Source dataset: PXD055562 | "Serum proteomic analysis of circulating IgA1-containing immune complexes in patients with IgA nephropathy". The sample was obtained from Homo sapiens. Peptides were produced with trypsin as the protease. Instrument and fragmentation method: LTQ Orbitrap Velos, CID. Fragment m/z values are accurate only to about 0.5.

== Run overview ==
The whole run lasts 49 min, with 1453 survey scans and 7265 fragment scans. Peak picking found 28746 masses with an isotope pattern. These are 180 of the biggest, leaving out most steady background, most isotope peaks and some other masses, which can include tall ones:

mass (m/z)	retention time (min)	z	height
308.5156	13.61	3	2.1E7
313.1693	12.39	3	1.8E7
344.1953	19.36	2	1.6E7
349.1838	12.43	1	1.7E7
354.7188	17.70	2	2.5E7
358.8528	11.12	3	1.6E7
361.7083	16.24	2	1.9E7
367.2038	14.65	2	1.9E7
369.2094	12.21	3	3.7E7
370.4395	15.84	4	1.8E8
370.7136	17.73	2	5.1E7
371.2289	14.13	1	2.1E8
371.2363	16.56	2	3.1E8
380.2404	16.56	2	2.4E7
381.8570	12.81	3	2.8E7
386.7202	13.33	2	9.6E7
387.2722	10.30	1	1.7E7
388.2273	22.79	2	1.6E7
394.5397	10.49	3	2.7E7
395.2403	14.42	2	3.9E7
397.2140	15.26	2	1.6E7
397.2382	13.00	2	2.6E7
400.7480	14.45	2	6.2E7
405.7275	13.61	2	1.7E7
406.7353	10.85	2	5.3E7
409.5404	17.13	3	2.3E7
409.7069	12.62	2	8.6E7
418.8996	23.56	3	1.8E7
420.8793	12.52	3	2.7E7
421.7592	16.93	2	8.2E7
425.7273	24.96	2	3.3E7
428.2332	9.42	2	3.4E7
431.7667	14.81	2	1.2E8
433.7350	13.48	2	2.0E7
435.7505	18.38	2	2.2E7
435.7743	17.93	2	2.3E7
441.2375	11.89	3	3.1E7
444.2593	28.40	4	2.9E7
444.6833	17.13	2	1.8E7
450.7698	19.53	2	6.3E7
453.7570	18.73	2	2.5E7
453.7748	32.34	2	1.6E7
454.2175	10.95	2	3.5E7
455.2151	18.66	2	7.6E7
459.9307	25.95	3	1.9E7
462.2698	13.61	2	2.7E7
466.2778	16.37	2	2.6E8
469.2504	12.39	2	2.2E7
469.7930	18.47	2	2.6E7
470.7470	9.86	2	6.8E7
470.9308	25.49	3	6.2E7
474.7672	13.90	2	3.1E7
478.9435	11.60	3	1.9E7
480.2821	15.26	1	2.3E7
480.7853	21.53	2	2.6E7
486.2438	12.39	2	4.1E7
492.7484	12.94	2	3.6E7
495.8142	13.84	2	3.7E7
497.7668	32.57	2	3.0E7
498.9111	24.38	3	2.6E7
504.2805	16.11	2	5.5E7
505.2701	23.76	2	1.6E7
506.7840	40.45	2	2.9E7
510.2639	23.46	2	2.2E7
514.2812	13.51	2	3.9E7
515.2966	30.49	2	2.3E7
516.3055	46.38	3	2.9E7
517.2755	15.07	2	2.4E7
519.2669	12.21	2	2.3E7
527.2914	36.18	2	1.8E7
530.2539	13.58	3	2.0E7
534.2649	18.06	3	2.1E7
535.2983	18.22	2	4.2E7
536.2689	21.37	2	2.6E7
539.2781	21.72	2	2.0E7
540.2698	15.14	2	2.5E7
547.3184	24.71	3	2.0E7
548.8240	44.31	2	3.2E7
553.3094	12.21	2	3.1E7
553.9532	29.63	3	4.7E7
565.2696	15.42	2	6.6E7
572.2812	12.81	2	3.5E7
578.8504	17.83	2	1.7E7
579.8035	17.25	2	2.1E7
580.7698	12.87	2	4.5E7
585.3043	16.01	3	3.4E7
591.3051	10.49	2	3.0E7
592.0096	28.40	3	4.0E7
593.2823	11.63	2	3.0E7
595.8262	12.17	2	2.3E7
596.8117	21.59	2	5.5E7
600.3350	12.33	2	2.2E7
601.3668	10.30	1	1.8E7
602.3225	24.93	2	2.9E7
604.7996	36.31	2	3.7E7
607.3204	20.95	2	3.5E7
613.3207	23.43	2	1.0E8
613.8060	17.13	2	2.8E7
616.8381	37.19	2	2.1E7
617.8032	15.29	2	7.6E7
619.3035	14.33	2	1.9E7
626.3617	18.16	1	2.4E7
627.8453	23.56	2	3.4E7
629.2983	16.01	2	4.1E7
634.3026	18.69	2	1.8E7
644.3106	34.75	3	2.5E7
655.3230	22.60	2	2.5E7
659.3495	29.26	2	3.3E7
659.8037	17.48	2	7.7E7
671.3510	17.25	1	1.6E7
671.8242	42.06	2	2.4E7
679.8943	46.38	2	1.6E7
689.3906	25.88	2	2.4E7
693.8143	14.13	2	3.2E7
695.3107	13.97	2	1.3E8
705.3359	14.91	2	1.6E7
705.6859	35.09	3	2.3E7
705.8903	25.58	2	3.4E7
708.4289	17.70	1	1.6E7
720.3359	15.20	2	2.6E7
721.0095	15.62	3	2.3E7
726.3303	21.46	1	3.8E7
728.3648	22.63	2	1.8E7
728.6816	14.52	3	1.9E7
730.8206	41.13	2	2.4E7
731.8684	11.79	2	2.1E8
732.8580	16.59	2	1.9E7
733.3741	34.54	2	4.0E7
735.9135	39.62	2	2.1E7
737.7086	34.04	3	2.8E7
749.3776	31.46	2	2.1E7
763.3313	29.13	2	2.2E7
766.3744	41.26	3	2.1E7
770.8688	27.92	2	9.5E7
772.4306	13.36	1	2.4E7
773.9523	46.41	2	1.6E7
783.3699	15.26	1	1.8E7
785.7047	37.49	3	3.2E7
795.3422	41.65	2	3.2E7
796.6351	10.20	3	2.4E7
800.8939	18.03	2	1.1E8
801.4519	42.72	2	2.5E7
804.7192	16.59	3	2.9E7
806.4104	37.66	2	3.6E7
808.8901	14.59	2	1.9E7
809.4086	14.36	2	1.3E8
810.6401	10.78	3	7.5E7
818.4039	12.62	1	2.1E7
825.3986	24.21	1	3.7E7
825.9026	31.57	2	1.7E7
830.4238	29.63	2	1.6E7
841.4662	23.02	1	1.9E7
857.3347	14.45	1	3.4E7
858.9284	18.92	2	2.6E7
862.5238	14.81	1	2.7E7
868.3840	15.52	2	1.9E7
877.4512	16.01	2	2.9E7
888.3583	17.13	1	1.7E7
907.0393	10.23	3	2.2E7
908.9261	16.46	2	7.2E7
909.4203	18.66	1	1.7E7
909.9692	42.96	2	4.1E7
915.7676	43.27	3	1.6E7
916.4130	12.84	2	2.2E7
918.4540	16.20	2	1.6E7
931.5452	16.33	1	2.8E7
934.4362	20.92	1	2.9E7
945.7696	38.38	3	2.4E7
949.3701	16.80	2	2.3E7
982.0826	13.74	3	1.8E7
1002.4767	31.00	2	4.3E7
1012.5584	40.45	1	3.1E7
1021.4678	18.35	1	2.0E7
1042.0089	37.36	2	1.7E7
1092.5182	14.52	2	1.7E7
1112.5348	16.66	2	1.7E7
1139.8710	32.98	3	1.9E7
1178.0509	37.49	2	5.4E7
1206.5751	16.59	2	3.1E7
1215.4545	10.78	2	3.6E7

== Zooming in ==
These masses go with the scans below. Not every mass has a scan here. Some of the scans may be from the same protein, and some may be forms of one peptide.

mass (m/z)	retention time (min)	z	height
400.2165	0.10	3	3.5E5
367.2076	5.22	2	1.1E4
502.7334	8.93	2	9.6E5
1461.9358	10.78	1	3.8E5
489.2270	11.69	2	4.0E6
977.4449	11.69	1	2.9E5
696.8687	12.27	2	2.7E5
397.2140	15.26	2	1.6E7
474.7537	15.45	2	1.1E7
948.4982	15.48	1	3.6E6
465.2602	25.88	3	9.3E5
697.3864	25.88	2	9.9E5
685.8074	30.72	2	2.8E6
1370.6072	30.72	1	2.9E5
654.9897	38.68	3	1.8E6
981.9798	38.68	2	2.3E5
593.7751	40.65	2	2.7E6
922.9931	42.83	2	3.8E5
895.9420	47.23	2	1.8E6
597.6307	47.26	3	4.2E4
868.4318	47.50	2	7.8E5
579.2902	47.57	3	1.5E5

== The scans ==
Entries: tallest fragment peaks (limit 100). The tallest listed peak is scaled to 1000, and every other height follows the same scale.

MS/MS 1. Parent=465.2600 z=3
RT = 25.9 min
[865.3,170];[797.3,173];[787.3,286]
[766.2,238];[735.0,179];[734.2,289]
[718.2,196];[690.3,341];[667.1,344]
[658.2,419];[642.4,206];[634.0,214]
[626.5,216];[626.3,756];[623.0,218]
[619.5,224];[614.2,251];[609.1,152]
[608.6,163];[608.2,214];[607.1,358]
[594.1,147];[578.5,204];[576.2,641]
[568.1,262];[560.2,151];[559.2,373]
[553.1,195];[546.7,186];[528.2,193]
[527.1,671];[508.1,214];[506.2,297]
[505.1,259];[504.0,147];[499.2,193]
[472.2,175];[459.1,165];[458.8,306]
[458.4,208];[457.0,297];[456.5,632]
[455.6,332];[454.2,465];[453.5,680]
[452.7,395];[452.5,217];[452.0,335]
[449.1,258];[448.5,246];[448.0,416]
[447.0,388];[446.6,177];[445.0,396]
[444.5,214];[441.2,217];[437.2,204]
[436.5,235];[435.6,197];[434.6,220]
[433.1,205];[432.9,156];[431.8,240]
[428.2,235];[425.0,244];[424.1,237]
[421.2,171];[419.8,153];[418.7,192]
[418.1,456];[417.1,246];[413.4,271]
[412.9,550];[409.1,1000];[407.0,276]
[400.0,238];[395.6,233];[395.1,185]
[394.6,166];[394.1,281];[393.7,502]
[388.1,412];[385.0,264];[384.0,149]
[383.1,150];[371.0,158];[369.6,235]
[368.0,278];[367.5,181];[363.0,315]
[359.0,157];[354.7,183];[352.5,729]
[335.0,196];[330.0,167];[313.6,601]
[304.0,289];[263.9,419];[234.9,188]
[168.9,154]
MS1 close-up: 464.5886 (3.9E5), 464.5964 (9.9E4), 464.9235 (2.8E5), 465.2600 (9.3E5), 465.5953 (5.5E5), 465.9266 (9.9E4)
Best match: KDPLQWLGSPPR
Reliability: good
Protein: Calcium-binding protein 2 (CABP2, Q9NPB3)
Interpreted peaks:
626.3,y6
527.1,y9²⁺
576.2,y10²⁺
313.6,y6²⁺
454.2,b4
441.2,b7²⁺

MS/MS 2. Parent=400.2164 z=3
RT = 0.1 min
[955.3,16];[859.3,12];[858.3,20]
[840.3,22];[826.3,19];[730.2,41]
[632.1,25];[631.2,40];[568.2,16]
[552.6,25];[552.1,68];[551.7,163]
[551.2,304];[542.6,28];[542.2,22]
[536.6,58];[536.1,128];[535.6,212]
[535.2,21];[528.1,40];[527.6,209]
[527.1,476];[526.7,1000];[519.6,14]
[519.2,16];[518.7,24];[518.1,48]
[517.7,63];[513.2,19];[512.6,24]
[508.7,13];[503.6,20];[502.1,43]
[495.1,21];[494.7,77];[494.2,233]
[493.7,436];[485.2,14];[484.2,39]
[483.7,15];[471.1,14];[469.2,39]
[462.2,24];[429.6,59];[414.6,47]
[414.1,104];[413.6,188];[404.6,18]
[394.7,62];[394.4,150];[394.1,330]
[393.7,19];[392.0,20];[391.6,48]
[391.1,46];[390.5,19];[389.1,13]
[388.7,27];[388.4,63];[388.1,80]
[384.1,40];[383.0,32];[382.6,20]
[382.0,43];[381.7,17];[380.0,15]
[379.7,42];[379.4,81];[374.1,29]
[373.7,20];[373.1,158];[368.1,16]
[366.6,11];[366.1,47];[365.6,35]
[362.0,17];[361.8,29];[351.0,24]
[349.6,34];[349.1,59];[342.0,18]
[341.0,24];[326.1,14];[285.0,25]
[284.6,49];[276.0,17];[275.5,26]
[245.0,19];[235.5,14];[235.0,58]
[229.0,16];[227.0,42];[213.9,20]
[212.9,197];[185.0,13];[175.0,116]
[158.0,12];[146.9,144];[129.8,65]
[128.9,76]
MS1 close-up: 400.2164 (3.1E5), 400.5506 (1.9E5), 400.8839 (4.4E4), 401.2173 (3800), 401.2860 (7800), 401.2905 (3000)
Best match: EELQVIQPDK
Reliability: tentative
Protein: Tyrosine-protein phosphatase non-receptor type substrate 1 (SIRPA, P78324) (or a close relative), if the peptide is right
Interpreted peaks:
526.7,b9²⁺
394.1,prec-H2O³⁺
535.6,y9²⁺
146.9,y1
414.1,y7²⁺

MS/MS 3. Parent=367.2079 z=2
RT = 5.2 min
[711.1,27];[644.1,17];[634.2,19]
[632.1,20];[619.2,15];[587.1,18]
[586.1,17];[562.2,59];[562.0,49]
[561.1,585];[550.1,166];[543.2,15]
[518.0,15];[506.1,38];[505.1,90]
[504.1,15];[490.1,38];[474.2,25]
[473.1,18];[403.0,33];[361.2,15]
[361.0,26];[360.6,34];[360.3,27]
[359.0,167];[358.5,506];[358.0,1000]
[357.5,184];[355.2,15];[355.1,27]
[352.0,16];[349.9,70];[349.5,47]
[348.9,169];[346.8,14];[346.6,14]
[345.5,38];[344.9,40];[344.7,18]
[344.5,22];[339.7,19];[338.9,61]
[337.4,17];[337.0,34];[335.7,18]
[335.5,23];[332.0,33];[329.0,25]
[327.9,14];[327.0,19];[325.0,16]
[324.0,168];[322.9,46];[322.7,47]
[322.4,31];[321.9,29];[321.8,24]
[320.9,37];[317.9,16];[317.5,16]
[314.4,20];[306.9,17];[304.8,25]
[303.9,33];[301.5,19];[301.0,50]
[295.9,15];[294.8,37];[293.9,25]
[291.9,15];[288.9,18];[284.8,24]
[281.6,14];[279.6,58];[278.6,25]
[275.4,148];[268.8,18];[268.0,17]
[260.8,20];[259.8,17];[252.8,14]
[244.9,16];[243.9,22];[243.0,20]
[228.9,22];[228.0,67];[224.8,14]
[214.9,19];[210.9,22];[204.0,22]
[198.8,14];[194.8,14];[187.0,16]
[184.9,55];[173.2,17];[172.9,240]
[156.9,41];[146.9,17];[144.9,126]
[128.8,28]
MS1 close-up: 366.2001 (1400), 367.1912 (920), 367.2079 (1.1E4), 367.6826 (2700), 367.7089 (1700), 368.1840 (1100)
Best match: TAATELK
Reliability: good
Protein: Coagulation factor VIII (F8, P00451)
Interpreted peaks:
358.0,prec-H2O²⁺
561.1,y5
172.9,b2
144.9,a2
562.0,y5+i
344.9,b4
490.1,y4
474.2,b5
243.9,b3
243.0,y2-NH3

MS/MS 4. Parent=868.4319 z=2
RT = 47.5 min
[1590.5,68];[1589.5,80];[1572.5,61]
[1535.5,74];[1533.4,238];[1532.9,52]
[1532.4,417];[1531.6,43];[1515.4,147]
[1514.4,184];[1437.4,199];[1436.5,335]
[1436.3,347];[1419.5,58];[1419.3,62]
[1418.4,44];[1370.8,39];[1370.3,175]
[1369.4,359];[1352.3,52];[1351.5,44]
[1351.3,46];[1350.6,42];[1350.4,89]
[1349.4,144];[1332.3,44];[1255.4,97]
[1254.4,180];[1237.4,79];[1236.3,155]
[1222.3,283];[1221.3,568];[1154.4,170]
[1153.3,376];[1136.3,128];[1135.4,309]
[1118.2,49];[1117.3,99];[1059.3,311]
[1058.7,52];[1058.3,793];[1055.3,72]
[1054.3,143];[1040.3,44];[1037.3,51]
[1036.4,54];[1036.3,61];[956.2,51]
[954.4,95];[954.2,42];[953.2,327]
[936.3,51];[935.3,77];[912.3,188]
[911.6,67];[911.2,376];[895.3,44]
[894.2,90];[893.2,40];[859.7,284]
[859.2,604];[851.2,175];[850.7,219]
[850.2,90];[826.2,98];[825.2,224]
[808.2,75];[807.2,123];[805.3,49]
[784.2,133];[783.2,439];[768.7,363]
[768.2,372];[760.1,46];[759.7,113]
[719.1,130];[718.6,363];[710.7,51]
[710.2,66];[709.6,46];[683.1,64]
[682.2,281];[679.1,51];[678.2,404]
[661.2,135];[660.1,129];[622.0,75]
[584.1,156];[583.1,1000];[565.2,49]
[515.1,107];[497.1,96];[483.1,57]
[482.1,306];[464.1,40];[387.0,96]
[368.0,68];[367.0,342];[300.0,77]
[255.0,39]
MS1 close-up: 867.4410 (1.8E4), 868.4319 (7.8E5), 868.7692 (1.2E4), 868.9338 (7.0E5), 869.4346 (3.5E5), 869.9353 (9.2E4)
Best match: SLVSQYFQTVTDYGK
Reliability: firm
Protein: Apolipoprotein A-II (APOA2, P02652)
Interpreted peaks:
583.1,y5
1058.3,y9
859.2,prec-H2O²⁺
1221.3,y10
783.2,y7
1532.4,b13
678.2,b6
1153.3,b10
911.2,y8
768.2,y13²⁺
718.6,y12²⁺
1369.4,b12
1436.3,y12
367.0,y3
953.2,b8
1135.4,b10-H2O
482.1,y4
1222.3,y10+i
682.2,y6
825.2,b7
1254.4,b11
1370.3,b12+i
1154.4,b10+i
584.1,y5+i
1349.4,y11
1054.3,b9
661.2,b6-NH3
784.2,y7+i
660.1,b6-H2O
807.2,b7-H2O
515.1,b5
826.2,b7+i
1255.4,b11+i
497.1,b5-H2O
387.0,b4
894.2,y8-NH3
1350.4,y11+i
1589.5,b14
935.3,b8-H2O
300.0,b3
1535.5,y13
1055.3,b9+i
1590.5,b14+i
368.0,y3+i
683.1,y6+i
1419.3,y12-NH3
1572.5,b14-NH3
1036.3,b9-H2O
483.1,y4+i
679.1,b6+i
1418.4,y12-H2O
1332.3,y11-NH3
895.3,y8-NH3+i
1040.3,y9-H2O
954.2,b8+i
893.2,y8-H2O

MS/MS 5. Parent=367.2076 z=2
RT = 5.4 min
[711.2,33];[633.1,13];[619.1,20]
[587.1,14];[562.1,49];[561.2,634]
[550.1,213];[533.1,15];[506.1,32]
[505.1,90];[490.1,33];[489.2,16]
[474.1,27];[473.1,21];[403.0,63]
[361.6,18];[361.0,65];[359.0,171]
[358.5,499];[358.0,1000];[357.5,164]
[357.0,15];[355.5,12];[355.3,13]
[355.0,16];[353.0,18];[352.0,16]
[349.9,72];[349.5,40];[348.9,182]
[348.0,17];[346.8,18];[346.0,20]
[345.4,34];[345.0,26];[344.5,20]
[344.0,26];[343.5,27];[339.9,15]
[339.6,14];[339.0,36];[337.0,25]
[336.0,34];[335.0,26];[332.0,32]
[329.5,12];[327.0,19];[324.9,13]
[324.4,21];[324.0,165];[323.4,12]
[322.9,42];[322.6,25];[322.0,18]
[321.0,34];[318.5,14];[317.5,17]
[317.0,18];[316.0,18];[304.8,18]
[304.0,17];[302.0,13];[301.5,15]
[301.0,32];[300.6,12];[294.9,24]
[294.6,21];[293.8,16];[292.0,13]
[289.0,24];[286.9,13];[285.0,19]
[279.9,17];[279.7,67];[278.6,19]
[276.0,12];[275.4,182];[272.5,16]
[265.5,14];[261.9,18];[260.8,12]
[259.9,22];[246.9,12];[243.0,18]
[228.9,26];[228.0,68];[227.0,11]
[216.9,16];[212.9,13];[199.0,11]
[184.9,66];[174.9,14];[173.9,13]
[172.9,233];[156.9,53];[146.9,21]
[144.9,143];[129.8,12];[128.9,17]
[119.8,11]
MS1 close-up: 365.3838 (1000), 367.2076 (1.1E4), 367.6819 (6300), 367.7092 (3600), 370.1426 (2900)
The same precursor as scan 3 and at about the same time. Recurring here: that scan's b2, b5 and y5.
Best match: TAATELK
Reliability: good
Protein: Coagulation factor VIII (F8, P00451)
Interpreted peaks:
358.0,prec-H2O²⁺
561.2,y5
172.9,b2
144.9,a2
562.1,y5+i
474.1,b5

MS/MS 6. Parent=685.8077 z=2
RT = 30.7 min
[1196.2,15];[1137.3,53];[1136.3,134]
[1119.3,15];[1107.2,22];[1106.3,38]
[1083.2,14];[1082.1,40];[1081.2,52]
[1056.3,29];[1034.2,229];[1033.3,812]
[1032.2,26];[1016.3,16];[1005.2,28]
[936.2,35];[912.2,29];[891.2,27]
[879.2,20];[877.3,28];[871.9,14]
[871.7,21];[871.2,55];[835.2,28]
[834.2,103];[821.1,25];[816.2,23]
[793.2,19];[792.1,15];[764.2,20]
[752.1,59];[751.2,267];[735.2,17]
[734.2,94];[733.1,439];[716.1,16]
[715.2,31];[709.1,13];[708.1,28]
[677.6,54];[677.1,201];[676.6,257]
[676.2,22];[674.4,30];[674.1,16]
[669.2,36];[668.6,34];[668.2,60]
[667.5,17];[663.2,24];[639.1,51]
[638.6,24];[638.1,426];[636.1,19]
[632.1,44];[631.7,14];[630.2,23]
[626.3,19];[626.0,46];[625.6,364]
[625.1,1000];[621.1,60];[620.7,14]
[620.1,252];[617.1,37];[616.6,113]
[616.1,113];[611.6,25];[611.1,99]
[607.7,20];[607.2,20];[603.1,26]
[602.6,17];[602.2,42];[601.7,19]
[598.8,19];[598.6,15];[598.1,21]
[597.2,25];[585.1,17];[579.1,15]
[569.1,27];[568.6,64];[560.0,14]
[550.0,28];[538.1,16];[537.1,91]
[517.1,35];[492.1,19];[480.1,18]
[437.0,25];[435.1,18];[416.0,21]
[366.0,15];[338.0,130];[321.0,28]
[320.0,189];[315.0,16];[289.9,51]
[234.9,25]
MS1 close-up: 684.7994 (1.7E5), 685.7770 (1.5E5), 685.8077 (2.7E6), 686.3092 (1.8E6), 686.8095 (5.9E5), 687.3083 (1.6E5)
Best match: SSYPGQITGNMIC
Reliability: firm
Protein: Trypsin (P00761, Sus scrofa), a common contaminant
Interpreted peaks:
1033.3,y10
733.1,b7
638.1,y6
751.2,y7
676.6,prec-H2O²⁺
620.1,b6
1034.2,y10+i
320.0,b3-H2O
1136.3,b11
338.0,b3
834.2,b8
537.1,y5
752.1,y7+i
1137.3,b11+i
602.2,b6-H2O
936.2,y9
715.2,b7-H2O
835.2,b8+i
891.2,b9
234.9,y2
816.2,b8-H2O
879.2,y8
480.1,y4
538.1,y5+i
366.0,y3

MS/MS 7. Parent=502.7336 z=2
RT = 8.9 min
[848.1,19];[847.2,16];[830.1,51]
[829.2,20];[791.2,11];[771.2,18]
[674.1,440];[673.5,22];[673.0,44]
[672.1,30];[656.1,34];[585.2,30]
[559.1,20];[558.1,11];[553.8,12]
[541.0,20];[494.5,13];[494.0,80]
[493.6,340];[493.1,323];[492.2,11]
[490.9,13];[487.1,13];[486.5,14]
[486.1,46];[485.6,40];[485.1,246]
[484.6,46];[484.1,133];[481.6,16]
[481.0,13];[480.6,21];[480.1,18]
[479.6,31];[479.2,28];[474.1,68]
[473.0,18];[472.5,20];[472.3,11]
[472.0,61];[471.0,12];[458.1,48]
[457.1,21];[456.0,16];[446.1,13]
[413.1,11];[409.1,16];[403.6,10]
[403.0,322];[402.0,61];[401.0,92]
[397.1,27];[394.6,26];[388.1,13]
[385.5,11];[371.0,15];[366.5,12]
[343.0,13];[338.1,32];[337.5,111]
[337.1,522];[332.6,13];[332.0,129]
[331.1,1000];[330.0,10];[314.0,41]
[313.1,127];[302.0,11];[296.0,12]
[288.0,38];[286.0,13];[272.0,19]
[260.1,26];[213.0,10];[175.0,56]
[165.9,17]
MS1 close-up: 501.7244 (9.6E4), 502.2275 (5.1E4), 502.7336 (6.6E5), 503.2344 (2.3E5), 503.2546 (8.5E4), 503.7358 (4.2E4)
Best match: DASGNLDKNA
Reliability: speculative
Protein: Isoform 2 of Dedicator of cytokinesis protein 9 (DOCK9, Q9BZ29-5) (or a close relative), if the peptide is right
Interpreted peaks:
331.1,b4
674.1,y6
493.6,prec-H2O²⁺
313.1,b4-H2O
337.5,y6²⁺
673.0,b7

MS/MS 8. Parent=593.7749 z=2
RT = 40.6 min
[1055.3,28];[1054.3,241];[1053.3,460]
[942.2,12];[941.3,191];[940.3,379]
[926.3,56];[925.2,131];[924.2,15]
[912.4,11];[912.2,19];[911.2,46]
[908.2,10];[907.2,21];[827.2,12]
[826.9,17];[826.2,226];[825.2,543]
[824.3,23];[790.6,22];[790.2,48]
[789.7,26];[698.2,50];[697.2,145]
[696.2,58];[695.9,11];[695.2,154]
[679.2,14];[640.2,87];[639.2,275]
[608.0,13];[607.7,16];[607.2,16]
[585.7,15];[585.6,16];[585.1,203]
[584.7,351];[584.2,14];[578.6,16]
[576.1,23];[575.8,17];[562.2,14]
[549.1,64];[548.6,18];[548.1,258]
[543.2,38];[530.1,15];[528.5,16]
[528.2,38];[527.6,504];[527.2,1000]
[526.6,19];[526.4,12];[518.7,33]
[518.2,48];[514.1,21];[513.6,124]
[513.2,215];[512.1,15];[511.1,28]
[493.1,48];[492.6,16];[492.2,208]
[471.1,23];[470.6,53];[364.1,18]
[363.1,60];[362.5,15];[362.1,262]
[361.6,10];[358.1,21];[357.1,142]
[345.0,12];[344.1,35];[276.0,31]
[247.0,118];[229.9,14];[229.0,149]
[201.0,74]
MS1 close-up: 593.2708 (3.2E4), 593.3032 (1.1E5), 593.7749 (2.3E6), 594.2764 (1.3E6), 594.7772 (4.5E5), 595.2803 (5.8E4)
Best match: AWAYFSDVDL
Reliability: tentative
Protein: Coagulation factor VIII (F8, P00451), if the peptide is right
Interpreted peaks:
940.3,b8
584.7,prec-H2O²⁺
639.2,b5
548.1,y5
492.2,b4
941.3,b8+i
695.2,y6
229.0,y2-H2O
247.0,y2
640.2,b5+i
911.2,y8-H2O
824.3,b7-NH3
912.2,y8-H2O+i

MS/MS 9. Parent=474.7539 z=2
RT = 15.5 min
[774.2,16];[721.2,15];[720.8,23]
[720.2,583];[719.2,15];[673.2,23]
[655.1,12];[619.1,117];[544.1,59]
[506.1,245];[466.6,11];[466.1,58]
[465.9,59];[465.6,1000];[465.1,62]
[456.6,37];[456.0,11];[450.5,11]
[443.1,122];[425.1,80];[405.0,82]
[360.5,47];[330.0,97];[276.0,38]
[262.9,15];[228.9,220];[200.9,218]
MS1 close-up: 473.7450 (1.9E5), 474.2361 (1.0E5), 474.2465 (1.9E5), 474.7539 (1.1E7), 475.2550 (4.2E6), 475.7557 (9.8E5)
Best match: LESITTER
Reliability: good
Protein: Keratin, type II cytoskeletal 75 (KRT75, O95678) (or a close relative)
Interpreted peaks:
465.6,prec-H2O²⁺
506.1,y4
443.1,b4
619.1,y5
330.0,b3
405.0,y3
425.1,b4-H2O
544.1,b5

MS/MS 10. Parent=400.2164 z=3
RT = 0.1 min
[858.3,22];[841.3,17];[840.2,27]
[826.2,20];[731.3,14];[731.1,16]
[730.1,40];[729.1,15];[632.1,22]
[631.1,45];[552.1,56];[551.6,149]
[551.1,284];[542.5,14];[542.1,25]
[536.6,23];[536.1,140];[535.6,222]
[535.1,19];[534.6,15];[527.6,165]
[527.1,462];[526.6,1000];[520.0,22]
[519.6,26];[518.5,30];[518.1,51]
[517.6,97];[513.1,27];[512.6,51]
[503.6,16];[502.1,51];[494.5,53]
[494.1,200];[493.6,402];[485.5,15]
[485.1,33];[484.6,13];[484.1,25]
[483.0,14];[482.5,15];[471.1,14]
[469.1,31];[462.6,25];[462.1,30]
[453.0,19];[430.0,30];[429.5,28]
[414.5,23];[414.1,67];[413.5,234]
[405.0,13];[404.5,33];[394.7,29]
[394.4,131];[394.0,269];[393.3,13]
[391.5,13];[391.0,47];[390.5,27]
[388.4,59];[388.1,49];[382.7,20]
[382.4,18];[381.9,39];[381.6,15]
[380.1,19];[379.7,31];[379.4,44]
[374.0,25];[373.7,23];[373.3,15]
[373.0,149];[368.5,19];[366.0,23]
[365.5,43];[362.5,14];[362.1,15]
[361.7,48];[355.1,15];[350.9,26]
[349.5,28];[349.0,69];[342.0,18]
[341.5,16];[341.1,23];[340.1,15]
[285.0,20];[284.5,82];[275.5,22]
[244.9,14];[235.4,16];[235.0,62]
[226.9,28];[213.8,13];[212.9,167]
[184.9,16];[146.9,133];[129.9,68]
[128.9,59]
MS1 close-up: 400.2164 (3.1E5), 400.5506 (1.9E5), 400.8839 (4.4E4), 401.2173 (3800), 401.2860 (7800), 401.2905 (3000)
Best match: EELQVIQPDK
Reliability: tentative
Protein: Tyrosine-protein phosphatase non-receptor type substrate 1 (SIRPA, P78324) (or a close relative), if the peptide is right
Interpreted peaks:
527.1,b9²⁺
535.6,y9²⁺
146.9,y1
394.4,prec-H2O³⁺

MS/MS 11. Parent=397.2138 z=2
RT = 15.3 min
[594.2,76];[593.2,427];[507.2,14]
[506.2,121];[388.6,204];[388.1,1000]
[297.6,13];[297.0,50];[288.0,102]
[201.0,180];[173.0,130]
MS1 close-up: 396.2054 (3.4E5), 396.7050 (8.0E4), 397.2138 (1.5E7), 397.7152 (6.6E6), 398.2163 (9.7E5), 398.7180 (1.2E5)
Best match: EGTFALR
Reliability: speculative
Other contenders: SLSPSFR (speculative)
Protein: Laminin subunit alpha-1 (LAMA1, P25391), if the peptide is right
Interpreted peaks (first sequence):
388.1,prec-H2O²⁺
506.2,b5 or y4
288.0,b3 or y2

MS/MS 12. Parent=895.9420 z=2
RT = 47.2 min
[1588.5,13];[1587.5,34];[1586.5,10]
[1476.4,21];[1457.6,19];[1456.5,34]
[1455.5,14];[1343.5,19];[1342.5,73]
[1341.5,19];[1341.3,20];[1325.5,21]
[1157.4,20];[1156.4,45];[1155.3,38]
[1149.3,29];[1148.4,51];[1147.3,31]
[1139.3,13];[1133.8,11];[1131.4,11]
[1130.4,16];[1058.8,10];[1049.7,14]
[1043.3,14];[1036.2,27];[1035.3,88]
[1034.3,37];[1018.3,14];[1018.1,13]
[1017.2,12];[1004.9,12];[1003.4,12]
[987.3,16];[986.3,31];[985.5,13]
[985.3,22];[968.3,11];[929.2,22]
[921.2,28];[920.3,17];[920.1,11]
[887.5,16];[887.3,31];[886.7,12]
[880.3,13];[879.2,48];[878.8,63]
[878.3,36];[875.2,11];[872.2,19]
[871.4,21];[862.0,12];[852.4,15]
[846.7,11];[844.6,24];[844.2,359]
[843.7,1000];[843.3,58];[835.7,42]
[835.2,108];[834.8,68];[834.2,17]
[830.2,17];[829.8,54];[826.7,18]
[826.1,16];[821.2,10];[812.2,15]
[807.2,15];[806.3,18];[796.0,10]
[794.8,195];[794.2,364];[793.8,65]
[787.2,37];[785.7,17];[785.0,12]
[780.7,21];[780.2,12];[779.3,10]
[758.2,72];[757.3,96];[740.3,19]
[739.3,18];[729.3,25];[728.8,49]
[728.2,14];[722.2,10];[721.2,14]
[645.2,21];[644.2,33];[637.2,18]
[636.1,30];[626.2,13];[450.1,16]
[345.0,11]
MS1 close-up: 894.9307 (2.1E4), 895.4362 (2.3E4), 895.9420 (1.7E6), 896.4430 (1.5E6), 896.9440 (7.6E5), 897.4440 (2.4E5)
Best match: ITTGGDVINNGLWNMVS
Reliability: good
Protein: Vitamin K-dependent protein S (PROS1, P07225)
Interpreted peaks:
757.3,b8
843.3,a9
1155.3,b12
1034.3,y9
644.2,b7
1147.3,y10
636.1,y5
729.3,a8
985.3,b10
871.4,b9

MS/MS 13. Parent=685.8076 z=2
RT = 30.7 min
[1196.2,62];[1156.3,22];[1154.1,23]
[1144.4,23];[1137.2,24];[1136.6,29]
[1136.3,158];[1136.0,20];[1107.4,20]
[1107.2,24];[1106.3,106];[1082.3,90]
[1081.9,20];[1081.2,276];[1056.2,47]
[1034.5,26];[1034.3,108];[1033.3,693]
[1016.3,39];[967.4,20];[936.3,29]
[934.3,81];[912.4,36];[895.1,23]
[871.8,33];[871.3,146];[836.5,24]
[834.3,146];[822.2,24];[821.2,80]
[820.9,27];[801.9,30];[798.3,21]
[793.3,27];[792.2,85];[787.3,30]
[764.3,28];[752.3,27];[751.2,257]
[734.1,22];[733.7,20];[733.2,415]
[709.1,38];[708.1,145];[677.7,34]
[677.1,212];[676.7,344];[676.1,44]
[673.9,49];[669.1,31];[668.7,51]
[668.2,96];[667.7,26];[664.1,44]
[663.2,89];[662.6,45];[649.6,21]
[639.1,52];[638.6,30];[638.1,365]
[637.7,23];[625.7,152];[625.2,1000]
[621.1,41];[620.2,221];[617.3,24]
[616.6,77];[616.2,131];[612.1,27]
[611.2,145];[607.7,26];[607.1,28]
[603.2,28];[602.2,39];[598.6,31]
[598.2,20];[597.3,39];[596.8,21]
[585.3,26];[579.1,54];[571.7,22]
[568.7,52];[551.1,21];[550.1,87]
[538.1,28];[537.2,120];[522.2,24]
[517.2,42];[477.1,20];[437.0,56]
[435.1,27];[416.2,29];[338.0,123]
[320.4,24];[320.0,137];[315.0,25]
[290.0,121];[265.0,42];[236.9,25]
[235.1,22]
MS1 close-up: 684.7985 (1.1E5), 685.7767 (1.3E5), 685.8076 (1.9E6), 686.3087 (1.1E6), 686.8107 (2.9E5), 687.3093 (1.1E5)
The same precursor as scan 6 and at about the same time. Recurring here: that scan's b8, b11, y2, y5, y6, y7, y9 and y10.
Best match: SSYPGQITGNMIC
Reliability: firm
Protein: Trypsin (P00761, Sus scrofa), a common contaminant
Interpreted peaks:
1033.3,y10
733.2,b7
638.1,y6
676.7,prec-H2O²⁺
751.2,y7
620.2,b6
1136.3,b11
834.3,b8
320.0,b3-H2O
338.0,b3
537.2,y5
1034.3,y10+i
1016.3,y10-NH3
602.2,b6-H2O
936.3,y9
538.1,y5+i
435.1,b4
752.3,y7+i
235.1,y2

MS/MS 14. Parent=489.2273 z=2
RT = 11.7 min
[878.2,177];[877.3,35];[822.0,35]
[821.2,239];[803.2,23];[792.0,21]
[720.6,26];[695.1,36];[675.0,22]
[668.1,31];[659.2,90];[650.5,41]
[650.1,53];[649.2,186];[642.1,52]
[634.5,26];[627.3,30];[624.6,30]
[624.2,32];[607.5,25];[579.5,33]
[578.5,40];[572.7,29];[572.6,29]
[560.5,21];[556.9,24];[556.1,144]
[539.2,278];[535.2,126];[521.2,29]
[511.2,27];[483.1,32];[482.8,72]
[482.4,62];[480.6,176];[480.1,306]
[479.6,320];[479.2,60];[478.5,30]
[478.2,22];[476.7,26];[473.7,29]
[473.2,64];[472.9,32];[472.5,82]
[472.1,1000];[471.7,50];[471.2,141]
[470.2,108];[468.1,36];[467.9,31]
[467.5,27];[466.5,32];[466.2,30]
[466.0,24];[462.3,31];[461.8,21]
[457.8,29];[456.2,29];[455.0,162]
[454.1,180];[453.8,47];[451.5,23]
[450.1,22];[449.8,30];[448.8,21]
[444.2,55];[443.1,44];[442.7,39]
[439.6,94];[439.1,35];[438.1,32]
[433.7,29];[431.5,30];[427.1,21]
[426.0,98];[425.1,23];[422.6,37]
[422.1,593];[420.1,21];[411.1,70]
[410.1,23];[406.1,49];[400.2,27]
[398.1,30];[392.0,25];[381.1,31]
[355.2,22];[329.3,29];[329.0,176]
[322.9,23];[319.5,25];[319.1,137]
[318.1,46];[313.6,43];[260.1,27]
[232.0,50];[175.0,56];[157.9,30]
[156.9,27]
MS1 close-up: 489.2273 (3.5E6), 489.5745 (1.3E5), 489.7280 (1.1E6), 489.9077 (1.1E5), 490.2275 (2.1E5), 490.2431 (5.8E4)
Best match: VGGDNLCSGR
Reliability: firm
Protein: CD5 antigen-like (CD5L, O43866)
Interpreted peaks:
422.1,y4
480.1,prec-H2O²⁺
539.2,b6-NH3
821.2,y8
649.2,y6
878.2,y9
329.0,b4
556.1,b6
319.1,y3
535.2,y5
426.0,b5-NH3
439.6,y9²⁺
659.2,b7
175.0,y1
650.1,y6+i
642.1,b7-NH3
232.0,y2
443.1,b5
425.1,b5-H2O
427.1,b5-NH3+i

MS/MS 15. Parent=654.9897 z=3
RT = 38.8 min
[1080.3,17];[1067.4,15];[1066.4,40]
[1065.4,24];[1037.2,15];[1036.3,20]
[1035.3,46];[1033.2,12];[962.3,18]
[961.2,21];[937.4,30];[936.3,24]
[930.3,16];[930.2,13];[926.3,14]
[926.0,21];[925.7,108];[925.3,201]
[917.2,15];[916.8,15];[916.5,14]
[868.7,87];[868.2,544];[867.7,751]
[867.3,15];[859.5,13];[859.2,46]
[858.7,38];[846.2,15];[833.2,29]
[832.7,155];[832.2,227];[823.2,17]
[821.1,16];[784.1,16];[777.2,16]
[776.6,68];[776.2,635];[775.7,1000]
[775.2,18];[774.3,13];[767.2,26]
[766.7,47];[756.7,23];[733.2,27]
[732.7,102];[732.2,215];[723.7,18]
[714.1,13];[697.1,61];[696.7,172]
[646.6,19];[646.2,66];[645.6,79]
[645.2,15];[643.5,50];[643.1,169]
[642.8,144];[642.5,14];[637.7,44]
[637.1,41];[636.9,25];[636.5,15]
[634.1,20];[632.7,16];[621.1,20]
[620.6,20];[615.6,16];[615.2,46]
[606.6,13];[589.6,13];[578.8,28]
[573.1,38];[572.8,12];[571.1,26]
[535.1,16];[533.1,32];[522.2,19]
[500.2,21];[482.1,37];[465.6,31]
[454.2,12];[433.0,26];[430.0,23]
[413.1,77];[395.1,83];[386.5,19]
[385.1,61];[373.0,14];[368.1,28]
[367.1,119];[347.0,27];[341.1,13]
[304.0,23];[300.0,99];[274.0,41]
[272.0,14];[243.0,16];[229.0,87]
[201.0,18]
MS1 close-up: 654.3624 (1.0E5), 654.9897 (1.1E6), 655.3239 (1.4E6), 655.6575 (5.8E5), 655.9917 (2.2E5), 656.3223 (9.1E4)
Best match: LDALSAYWIASHTTEER
Reliability: firm
Protein: Complement C4-B (C4B, P0C0L5) (or a close relative)
Interpreted peaks:
775.7,y13²⁺
867.7,y15²⁺
832.2,y14²⁺
732.2,y12²⁺
925.3,y16²⁺
696.7,y11²⁺
300.0,b3
229.0,b2
395.1,b4-H2O
413.1,b4
859.2,y7
615.2,y10²⁺
482.1,b5-H2O
465.6,y8²⁺
571.1,b6
433.0,y3
304.0,y2
500.2,b5

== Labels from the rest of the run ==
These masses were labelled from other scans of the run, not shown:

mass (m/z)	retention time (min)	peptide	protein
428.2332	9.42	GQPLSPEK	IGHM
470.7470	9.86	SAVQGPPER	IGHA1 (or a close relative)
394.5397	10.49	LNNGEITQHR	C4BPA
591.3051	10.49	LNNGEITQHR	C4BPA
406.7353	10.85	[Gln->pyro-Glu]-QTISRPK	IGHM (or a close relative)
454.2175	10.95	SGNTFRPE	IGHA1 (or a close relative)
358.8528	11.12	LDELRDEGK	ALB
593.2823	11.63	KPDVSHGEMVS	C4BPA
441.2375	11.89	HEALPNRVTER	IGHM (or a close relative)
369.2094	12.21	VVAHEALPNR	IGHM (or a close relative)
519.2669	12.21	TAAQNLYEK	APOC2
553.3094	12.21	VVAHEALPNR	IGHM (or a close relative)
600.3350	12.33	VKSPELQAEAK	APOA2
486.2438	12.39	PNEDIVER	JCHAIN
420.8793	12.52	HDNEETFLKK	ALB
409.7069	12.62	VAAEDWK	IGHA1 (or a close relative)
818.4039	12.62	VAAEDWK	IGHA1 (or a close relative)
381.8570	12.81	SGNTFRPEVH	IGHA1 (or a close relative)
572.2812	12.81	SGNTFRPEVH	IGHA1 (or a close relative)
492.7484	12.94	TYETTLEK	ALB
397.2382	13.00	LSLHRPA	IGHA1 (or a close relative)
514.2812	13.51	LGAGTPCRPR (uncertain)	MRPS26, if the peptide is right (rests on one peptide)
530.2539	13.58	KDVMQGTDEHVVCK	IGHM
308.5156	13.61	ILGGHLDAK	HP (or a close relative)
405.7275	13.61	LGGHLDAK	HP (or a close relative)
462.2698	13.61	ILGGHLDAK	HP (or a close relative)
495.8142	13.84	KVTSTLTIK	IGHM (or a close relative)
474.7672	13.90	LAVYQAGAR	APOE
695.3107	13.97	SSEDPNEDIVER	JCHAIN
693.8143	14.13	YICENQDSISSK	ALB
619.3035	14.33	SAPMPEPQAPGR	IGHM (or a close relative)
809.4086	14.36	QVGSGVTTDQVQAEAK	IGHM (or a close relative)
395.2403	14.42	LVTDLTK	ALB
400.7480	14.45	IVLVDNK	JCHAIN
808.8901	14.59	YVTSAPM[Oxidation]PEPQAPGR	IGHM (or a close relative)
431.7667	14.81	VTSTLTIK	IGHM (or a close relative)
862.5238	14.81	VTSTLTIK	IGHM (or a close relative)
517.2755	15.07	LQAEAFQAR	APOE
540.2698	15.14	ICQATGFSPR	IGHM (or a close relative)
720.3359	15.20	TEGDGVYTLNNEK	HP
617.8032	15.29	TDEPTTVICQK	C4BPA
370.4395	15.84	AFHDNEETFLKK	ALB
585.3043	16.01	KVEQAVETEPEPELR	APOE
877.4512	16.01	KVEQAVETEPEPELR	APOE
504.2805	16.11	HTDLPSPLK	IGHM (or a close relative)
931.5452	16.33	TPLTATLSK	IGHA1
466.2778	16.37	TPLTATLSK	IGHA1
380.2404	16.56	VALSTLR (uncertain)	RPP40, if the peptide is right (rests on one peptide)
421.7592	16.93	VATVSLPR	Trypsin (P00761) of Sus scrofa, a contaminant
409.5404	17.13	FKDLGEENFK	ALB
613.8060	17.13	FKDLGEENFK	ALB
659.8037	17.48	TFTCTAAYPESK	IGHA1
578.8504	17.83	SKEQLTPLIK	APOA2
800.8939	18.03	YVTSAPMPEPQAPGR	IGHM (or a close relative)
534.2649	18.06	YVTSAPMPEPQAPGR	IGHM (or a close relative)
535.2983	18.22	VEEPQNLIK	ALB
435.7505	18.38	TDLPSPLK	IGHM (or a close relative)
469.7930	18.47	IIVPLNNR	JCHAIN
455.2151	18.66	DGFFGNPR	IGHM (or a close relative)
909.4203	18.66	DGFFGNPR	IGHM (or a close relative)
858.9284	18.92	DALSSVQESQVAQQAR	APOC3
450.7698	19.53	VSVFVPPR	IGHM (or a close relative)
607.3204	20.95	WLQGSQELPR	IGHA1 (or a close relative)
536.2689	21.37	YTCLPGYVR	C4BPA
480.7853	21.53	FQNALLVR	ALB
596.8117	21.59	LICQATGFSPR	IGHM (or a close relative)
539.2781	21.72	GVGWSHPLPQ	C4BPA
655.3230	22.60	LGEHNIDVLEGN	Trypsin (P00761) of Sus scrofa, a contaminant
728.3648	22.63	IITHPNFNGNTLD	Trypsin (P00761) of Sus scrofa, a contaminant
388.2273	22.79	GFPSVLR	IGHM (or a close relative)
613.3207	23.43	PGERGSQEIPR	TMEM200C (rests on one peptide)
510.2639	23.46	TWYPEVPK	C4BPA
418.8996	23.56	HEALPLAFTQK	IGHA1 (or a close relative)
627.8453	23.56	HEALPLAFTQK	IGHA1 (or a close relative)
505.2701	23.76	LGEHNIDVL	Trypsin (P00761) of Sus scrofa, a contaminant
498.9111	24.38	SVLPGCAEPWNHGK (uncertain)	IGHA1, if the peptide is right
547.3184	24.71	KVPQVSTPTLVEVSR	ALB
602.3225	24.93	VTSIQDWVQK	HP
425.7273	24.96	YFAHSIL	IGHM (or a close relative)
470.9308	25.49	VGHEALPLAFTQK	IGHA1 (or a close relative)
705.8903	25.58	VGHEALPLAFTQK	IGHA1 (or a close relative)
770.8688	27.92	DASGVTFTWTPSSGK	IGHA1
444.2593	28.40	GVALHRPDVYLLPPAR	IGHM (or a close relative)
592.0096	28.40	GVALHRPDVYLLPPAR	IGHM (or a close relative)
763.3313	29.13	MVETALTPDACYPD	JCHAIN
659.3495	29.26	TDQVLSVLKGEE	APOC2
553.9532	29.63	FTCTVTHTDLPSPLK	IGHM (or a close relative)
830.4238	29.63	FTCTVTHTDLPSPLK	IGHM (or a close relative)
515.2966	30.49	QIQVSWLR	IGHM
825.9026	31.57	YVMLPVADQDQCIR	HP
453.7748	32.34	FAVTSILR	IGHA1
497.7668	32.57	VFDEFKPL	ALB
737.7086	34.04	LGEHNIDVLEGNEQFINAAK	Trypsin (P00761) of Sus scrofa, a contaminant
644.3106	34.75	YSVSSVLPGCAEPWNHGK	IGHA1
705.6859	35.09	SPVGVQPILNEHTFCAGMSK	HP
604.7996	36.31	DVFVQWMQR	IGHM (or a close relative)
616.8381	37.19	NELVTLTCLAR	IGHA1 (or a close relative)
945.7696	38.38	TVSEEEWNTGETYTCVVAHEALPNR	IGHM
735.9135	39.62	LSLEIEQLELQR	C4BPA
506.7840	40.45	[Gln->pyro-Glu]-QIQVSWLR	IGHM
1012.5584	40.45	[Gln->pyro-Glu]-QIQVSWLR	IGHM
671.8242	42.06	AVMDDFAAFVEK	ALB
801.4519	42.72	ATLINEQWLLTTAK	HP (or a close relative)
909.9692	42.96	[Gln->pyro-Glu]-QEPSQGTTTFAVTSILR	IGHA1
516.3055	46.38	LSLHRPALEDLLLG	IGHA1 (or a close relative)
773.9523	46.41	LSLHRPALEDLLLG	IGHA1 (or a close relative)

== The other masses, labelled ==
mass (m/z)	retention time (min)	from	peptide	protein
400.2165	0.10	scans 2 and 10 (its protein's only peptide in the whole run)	EELQVIQPDK (only a guess)	SIRPA (or a close relative), if the peptide is right (rests on one peptide)
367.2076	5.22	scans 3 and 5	TAATELK	F8
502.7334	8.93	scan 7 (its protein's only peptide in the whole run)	DASGNLDKNA (only a guess)	DOCK9 (or a close relative), if the peptide is right (rests on one peptide)
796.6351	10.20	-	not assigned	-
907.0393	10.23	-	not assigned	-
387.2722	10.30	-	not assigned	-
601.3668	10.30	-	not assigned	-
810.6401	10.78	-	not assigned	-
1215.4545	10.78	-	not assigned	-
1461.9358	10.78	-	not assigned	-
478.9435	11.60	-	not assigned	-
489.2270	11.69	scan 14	VGGDNLCSGR	CD5L
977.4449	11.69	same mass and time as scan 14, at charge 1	VGGDNLCSGR	CD5L
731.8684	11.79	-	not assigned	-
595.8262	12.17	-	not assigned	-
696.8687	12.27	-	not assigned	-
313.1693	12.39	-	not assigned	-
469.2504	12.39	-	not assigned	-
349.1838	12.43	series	likely an ethoxylated polymer, in a series with steps of C2H4O	-
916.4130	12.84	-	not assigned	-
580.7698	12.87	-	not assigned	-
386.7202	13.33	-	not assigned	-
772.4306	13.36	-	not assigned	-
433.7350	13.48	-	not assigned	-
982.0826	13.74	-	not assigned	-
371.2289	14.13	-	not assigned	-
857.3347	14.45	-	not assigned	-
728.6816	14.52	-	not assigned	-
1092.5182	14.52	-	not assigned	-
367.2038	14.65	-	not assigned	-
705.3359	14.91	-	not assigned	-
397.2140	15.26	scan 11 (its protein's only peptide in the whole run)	EGTFALR (only a guess)	LAMA1, if the peptide is right (rests on one peptide)
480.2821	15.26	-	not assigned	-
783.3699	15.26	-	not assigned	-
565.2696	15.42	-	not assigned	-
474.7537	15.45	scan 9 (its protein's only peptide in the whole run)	LESITTER	KRT75 (or a close relative) (rests on one peptide)
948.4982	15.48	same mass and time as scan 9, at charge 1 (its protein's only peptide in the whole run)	LESITTER	KRT75 (or a close relative) (rests on one peptide)
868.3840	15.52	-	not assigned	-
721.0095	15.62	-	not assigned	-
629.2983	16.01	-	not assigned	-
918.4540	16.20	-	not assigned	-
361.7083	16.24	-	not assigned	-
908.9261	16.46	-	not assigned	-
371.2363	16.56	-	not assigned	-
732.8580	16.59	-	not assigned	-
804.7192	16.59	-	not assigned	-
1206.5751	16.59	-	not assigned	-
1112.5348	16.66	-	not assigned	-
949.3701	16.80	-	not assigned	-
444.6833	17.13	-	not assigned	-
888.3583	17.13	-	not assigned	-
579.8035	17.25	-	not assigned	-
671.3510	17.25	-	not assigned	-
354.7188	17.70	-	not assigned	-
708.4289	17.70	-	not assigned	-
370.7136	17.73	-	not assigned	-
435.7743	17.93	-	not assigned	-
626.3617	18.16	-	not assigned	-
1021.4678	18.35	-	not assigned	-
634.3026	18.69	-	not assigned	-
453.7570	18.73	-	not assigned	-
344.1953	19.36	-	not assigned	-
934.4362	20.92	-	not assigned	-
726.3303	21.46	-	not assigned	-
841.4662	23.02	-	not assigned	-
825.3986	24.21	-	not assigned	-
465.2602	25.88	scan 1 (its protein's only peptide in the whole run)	KDPLQWLGSPPR	CABP2 (rests on one peptide)
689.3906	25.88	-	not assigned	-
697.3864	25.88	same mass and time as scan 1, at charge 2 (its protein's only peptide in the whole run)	KDPLQWLGSPPR	CABP2 (rests on one peptide)
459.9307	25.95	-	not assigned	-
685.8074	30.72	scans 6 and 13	SSYPGQITGNMIC	Trypsin (P00761) of Sus scrofa, a contaminant
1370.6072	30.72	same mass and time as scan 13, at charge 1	SSYPGQITGNMIC	Trypsin (P00761) of Sus scrofa, a contaminant
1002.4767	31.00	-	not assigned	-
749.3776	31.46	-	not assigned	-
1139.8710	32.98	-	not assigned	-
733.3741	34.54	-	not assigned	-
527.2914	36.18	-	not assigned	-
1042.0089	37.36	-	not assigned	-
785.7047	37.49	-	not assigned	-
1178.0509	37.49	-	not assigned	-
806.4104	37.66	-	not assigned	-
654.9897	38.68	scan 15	LDALSAYWIASHTTEER	C4B (or a close relative)
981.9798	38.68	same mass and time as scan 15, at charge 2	LDALSAYWIASHTTEER	C4B (or a close relative)
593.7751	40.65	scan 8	AWAYFSDVDL (only a guess)	F8, if the peptide is right
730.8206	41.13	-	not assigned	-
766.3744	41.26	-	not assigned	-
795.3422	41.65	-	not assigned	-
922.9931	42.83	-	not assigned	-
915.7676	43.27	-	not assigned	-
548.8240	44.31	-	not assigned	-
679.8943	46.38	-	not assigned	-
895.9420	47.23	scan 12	ITTGGDVINNGLWNMVS	PROS1
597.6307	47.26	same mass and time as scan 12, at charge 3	ITTGGDVINNGLWNMVS	PROS1
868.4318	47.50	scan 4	SLVSQYFQTVTDYGK	APOA2
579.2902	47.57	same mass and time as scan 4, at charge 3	SLVSQYFQTVTDYGK	APOA2